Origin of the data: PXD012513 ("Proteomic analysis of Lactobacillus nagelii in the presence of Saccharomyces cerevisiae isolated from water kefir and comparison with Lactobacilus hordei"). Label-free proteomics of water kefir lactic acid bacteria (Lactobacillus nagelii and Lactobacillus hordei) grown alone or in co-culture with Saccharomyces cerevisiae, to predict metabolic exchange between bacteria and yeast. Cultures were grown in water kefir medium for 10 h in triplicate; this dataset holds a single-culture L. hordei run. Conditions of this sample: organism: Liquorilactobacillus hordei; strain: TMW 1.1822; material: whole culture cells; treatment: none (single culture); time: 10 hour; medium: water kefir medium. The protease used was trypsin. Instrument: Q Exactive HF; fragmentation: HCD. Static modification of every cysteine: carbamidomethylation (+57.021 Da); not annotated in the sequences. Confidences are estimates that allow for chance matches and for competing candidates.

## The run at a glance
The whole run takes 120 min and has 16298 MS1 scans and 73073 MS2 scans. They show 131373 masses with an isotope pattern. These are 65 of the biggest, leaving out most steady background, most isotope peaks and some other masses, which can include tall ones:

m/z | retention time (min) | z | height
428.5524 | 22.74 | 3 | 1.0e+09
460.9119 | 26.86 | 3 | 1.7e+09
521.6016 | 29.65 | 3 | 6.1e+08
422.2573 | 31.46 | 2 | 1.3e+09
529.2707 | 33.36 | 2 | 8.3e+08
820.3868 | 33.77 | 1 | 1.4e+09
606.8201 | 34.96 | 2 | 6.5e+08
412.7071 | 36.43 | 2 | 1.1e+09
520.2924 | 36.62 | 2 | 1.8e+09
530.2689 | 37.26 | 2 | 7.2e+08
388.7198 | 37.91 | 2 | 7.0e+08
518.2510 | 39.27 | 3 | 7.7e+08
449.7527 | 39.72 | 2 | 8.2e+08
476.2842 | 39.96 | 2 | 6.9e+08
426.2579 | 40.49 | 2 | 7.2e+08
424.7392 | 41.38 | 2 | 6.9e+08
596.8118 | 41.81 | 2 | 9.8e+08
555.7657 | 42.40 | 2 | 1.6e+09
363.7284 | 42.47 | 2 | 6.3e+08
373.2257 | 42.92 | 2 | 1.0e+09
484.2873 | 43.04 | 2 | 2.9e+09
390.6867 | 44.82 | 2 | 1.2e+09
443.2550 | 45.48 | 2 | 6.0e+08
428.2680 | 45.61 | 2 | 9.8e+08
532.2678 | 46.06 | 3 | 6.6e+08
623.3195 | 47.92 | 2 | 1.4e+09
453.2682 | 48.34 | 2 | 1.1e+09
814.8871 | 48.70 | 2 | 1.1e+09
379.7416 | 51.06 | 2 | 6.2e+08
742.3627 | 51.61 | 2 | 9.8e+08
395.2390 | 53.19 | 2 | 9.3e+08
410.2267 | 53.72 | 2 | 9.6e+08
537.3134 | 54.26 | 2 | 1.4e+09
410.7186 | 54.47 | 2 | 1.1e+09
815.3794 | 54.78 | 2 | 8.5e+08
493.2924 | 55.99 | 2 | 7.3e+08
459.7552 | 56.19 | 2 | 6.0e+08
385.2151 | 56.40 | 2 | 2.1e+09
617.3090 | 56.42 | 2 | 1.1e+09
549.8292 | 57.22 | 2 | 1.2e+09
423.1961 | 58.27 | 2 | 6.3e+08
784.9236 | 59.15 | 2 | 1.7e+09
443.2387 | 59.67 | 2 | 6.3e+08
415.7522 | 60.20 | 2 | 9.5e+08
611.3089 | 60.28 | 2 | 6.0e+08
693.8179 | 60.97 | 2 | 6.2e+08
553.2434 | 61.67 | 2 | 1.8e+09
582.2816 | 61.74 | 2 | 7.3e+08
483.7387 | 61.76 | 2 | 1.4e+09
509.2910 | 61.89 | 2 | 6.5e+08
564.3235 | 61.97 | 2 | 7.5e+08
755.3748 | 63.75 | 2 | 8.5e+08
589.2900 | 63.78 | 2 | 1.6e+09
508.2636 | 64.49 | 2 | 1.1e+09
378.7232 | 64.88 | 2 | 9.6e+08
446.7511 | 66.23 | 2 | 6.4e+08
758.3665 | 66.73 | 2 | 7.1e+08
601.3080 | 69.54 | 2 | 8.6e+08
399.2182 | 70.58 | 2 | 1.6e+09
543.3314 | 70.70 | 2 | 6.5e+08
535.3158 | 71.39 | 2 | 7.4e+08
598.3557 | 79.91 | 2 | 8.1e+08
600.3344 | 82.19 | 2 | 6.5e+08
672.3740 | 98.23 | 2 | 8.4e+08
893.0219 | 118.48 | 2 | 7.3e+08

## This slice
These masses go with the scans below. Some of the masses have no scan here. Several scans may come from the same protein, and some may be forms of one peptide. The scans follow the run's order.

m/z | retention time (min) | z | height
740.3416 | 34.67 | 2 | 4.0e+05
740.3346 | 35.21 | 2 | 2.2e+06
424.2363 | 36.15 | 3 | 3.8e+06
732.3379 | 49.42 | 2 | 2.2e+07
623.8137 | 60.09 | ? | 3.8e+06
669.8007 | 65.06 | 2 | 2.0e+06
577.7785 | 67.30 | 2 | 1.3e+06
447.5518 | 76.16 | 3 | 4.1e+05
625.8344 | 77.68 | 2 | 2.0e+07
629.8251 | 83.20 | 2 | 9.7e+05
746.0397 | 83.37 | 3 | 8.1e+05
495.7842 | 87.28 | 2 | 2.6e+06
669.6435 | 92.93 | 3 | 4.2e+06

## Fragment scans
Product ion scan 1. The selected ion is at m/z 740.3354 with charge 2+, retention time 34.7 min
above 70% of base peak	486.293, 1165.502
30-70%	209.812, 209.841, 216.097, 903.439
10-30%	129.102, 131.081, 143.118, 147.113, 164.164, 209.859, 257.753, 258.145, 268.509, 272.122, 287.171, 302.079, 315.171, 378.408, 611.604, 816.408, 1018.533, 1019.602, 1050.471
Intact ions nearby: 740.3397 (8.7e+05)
Top hit: SAGVDM(ox)SSNEPLEK
Estimated confidence: firm
Fragment assignments: y1 147.113; y4 486.293; y7 816.408; y8 903.439; y9 1050.471; y10 1165.502; b3 216.097; y1-H2O 129.102; y2-H2O 258.145; a2 131.081; int. GVD 272.122

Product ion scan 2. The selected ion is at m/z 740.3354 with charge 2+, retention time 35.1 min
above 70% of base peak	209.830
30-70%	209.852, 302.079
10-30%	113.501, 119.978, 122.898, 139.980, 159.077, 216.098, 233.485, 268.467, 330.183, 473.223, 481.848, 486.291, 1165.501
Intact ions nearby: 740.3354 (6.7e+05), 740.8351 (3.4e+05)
The same precursor as scan 1 and at about the same time. Shared peaks include scan 1's b3, y4 and y10.
Top hit: SAGVDM(ox)SSNEPLEK
Estimated confidence: good
Fragment assignments: y4 486.291; y10 1165.501; b2 159.077; b3 216.098

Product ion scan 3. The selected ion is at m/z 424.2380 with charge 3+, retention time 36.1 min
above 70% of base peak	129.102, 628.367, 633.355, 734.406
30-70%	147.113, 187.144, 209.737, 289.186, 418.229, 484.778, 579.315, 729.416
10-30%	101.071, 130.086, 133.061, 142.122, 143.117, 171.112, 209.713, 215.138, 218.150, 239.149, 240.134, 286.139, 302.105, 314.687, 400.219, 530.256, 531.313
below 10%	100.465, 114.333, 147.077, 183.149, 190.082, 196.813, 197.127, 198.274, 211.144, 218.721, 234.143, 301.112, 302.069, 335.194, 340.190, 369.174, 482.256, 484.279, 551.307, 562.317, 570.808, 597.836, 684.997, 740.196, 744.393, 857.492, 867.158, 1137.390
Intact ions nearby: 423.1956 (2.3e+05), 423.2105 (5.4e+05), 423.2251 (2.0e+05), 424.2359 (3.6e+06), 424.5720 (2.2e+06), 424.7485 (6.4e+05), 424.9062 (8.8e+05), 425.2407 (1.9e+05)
Top hit: LGDQKTPLEAAK
Estimated confidence: firm
Fragment assignments: y1 147.113; y2 218.150; y3 289.186; y4 418.229; y5 531.313; y6 628.367; y6++ 314.687; y7 729.416; y11++ 579.315; b2 171.112; b3 286.139; y1-H2O 129.102; y1-NH3 130.086; y4-H2O 400.219; y9-H2O++ 484.279; y9-NH3++ 484.778; a2 143.117; int. PL-CO 183.149; int. PL 211.144; int. GDQ 301.112; int. PLE 340.190; imm. Q 101.071

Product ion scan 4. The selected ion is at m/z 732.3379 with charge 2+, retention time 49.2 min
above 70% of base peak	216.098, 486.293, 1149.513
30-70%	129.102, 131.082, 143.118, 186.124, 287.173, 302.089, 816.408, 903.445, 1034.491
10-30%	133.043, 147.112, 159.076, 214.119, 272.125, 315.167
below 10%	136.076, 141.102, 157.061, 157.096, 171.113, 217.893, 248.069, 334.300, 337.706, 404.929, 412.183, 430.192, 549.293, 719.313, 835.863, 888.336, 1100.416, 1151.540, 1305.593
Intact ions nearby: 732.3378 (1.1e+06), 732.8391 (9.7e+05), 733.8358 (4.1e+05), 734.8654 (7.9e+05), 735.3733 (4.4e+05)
Compared with scan 1, this peptide measures about 16.00 Da lighter. Shared peaks include that scan's b3, y1, y4, y7 and y8. Shifted by that mass: that scan's y9 to 1034.491, y10 to 1149.513.
Top hit: SAGVDMSSNEPLEK
Estimated confidence: firm
Fragment assignments: y1 147.112; y4 486.293; y7 816.408; y8 903.445; y9 1034.491; y10 1149.513; y12 1305.593; b2 159.076; b3 216.098; b4 315.167; b5 430.192; y1-H2O 129.102; b5-H2O 412.183; a2 131.082; a4 287.173; int. GV 157.096; int. GVD 272.125

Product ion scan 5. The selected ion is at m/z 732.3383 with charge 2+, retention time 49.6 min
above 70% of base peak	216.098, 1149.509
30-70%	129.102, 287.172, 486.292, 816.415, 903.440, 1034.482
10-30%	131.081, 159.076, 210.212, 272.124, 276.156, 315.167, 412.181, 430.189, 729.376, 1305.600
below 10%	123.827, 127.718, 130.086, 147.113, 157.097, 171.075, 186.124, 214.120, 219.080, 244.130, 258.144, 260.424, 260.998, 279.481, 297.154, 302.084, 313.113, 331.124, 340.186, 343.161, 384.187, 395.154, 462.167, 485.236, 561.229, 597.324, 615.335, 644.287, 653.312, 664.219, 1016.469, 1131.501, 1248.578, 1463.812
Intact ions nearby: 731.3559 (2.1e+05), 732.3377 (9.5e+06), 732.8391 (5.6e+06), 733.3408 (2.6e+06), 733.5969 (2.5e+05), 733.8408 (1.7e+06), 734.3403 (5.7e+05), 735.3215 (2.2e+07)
Same precursor as scan 4 and at about the same time. The peaks in common include that scan's b5, y1, y4, y7, y8, y9, y10 and y12.
Top hit: SAGVDMSSNEPLEK
Estimated confidence: firm
Fragment assignments: y1 147.113; y2 276.156; y4 486.292; y5 615.335; y6 729.376; y7 816.415; y8 903.440; y9 1034.482; y10 1149.509; y11 1248.578; y12 1305.600; b2 159.076; b3 216.098; b4 315.167; b5 430.189; b6 561.229; y1-H2O 129.102; y1-NH3 130.086; y2-H2O 258.144; y5-H2O 597.324; y9-H2O 1016.469; y10-H2O 1131.501; b4-H2O 297.154; b5-H2O 412.181; a2 131.081; a4 287.172; int. GV 157.097; int. MS 219.080; int. GVD 272.124; int. SNE-H2O 313.113; int. SNE 331.124; int. EPL 340.186; int. AGVD 343.161

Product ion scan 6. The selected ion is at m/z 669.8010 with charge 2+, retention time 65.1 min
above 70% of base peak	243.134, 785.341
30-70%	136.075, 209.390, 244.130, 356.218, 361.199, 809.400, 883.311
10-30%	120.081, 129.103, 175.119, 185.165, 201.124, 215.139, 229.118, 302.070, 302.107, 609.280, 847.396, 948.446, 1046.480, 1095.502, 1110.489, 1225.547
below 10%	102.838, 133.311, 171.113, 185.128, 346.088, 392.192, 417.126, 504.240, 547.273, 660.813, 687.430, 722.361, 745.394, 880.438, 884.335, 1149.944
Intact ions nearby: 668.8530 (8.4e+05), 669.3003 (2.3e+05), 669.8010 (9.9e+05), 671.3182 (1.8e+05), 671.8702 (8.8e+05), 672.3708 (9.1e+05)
Top hit: IDDDASLTWM(ox)R
Estimated confidence: firm
Fragment assignments: y1 175.119; y4 609.280; y5 722.361; y6 809.400; y7 880.438; y9 1110.489; b2 229.118; y6-CH4SO 745.394; a2 201.124

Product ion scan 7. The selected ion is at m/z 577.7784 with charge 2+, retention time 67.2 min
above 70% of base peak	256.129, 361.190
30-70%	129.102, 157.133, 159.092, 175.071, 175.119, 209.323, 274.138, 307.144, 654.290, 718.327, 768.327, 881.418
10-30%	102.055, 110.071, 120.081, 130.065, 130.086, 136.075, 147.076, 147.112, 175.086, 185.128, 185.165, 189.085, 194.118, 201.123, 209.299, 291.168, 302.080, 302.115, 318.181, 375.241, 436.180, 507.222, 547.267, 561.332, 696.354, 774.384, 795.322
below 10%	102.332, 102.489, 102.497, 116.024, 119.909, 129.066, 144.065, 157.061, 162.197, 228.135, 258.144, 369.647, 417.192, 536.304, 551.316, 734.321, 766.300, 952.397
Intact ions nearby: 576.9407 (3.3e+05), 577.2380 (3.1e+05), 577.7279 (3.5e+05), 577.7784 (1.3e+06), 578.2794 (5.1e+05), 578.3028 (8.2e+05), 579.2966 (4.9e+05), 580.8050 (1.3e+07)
Top hit: SSVLNFAECK
Estimated confidence: firm
Fragment assignments: y1 147.112; y2 307.144; y3 436.180; y4 507.222; y5 654.290; y6 768.327; y7 881.418; b2 175.071; b3 274.138; y1-H2O 129.102; y1-NH3 130.086; b2-H2O 157.061; b3-H2O 256.129; a2 147.076; imm. E 102.055; imm. F 120.081

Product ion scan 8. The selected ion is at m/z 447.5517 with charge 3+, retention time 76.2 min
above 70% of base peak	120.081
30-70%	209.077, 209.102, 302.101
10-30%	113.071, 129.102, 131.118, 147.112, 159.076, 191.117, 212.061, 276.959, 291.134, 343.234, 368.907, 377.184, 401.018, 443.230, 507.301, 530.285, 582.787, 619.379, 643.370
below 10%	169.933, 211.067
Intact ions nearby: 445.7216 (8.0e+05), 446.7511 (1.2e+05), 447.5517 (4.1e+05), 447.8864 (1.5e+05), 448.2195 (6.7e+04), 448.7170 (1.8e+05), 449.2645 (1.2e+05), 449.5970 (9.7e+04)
Top hit: no confident match

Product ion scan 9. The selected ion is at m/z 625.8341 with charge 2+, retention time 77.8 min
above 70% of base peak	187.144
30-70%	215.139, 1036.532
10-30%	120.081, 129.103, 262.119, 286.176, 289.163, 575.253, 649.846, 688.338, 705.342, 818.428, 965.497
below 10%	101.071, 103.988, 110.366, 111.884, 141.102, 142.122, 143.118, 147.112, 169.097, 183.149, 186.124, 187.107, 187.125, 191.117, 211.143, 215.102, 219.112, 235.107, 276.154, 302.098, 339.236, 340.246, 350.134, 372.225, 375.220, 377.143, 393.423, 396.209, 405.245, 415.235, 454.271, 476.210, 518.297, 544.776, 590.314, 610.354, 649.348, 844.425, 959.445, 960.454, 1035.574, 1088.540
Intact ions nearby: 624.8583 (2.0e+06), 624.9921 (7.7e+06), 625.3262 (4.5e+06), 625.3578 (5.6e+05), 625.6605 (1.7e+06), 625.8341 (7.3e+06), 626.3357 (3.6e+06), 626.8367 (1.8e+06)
Top hit: TIAFLDNTVEK
Estimated confidence: firm
Fragment assignments: y1 147.112; y2 276.154; y3 375.220; y5 590.314; y6 705.342; y7 818.428; y8 965.497; y9 1036.532; b2 215.139; b3 286.176; y1-H2O 129.103; b4-H2O 415.235; a2 187.144; int. AF-CO 191.117; int. AF 219.112; imm. F 120.081

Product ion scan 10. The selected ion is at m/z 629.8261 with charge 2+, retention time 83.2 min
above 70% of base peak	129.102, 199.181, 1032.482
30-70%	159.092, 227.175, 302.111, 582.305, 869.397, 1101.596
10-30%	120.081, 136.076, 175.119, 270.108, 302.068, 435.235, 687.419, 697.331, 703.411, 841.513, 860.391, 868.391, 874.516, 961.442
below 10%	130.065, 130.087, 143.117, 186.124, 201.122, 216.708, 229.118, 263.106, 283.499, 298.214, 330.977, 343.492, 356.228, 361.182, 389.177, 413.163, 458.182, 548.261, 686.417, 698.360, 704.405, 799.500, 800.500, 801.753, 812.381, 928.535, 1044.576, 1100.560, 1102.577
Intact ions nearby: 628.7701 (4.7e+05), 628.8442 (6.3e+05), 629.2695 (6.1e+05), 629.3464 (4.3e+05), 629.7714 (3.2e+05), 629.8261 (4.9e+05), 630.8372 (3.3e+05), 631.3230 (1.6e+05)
Top hit: LLATYDFPYR
Estimated confidence: firm
Fragment assignments: y1 175.119; y3 435.235; y4 582.305; y5 697.331; y6 860.391; y7 961.442; y8 1032.482; b2 227.175; b3 298.214; a2 199.181; imm. F 120.081; imm. Y 136.076

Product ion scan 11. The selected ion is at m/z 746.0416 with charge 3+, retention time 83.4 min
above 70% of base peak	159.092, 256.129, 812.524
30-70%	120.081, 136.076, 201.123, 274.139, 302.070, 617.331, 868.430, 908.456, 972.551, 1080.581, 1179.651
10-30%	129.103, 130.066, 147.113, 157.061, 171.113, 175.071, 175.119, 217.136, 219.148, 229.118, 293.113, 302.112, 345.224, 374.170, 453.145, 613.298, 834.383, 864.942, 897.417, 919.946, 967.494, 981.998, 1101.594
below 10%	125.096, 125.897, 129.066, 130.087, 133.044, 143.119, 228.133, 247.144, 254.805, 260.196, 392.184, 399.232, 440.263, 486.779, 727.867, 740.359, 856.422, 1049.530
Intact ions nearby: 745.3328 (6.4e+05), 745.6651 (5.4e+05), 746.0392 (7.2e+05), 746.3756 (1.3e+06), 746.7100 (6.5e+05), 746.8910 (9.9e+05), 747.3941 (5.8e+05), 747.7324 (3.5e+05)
Top hit: SSVFSGTNNYVLVNHPEMLK
Estimated confidence: firm
Fragment assignments: y1 147.113; y2 260.196; y5 617.331; y7 868.430; y8 967.494; y9 1080.581; y10 1179.651; y15++ 864.942; y16++ 908.456; y17++ 981.998; b2 175.071; b3 274.139; y1-H2O 129.103; y1-NH3 130.087; y15-NH3++ 856.422; b2-H2O 157.061; b3-H2O 256.129; prec-NH3+++ 740.359; int. VF-CO 219.148; int. VF 247.144; imm. F 120.081; imm. Y 136.076

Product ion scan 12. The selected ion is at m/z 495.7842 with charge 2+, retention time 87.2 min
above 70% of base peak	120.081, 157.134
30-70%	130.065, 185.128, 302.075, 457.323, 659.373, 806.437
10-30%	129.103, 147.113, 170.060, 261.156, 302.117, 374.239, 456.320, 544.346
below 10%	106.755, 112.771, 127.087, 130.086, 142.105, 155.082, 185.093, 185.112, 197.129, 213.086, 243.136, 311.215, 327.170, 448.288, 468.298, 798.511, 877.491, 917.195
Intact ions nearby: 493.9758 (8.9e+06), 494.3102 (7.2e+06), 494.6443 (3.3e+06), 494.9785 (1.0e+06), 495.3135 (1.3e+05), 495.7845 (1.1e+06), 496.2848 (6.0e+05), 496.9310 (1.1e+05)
Top hit: LFIQDINK
Estimated confidence: tentative
Fragment assignments: y1 147.113; y7 877.491; b2 261.156; b3 374.239; y1-H2O 129.103; y1-NH3 130.086; imm. F 120.081

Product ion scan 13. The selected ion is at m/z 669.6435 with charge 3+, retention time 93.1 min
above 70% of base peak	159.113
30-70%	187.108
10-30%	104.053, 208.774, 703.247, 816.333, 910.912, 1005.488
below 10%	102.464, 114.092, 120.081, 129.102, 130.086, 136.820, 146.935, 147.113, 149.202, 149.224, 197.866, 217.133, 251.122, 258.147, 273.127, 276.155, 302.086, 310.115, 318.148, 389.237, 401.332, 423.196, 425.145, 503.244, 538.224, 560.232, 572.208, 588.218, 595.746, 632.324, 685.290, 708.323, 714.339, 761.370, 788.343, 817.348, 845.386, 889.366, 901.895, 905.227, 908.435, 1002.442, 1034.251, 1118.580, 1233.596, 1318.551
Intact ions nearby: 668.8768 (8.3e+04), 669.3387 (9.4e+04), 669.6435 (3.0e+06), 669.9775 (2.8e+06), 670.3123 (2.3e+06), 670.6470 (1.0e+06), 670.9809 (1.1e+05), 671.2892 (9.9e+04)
Top hit: no reliable match

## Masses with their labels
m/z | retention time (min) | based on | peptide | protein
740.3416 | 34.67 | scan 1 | SAGVDM(ox)SSNEPLEK | Oligopeptidase F (A0A3S6QM91)
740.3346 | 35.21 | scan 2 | SAGVDM(ox)SSNEPLEK | Oligopeptidase F (A0A3S6QM91)
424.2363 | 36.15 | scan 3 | LGDQKTPLEAAK | Oligopeptidase F (A0A3S6QM91)
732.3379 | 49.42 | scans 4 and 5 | SAGVDMSSNEPLEK | Oligopeptidase F (A0A3S6QM91)
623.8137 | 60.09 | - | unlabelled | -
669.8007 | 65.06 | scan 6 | IDDDASLTWM(ox)R | Oligopeptidase F (A0A3S6QM91)
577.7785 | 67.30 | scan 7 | SSVLNFAECK | DNA replication initiation protein (A0A3Q8C8A3)
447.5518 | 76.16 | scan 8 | unlabelled | -
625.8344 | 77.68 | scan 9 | TIAFLDNTVEK | Oligopeptidase F (A0A3S6QM91)
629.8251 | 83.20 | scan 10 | LLATYDFPYR | DNA replication initiation protein (A0A3Q8C8A3)
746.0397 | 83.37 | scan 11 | SSVFSGTNNYVLVNHPEMLK | DNA replication initiation protein (A0A3Q8C8A3)
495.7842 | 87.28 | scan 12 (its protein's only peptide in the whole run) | LFIQDINK (uncertain) | UBA2, if the peptide is right (rests on one peptide)
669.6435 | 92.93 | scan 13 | unlabelled | -

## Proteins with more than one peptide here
- Scans 1, 2, 3, 4, 5, 6 and 9: 4 peptides of Oligopeptidase F (BSQ49_00910, A0A3S6QM91, Liquorilactobacillus hordei). These scans cover residues 500-510 and 553-589 of its 603 residues.
- Scans 7, 10 and 11: 3 peptides of DNA replication initiation protein (BSQ49_00375, A0A3Q8C8A3, Liquorilactobacillus hordei). These scans cover residues 27-36, 74-93 and 259-268 of its 399 residues.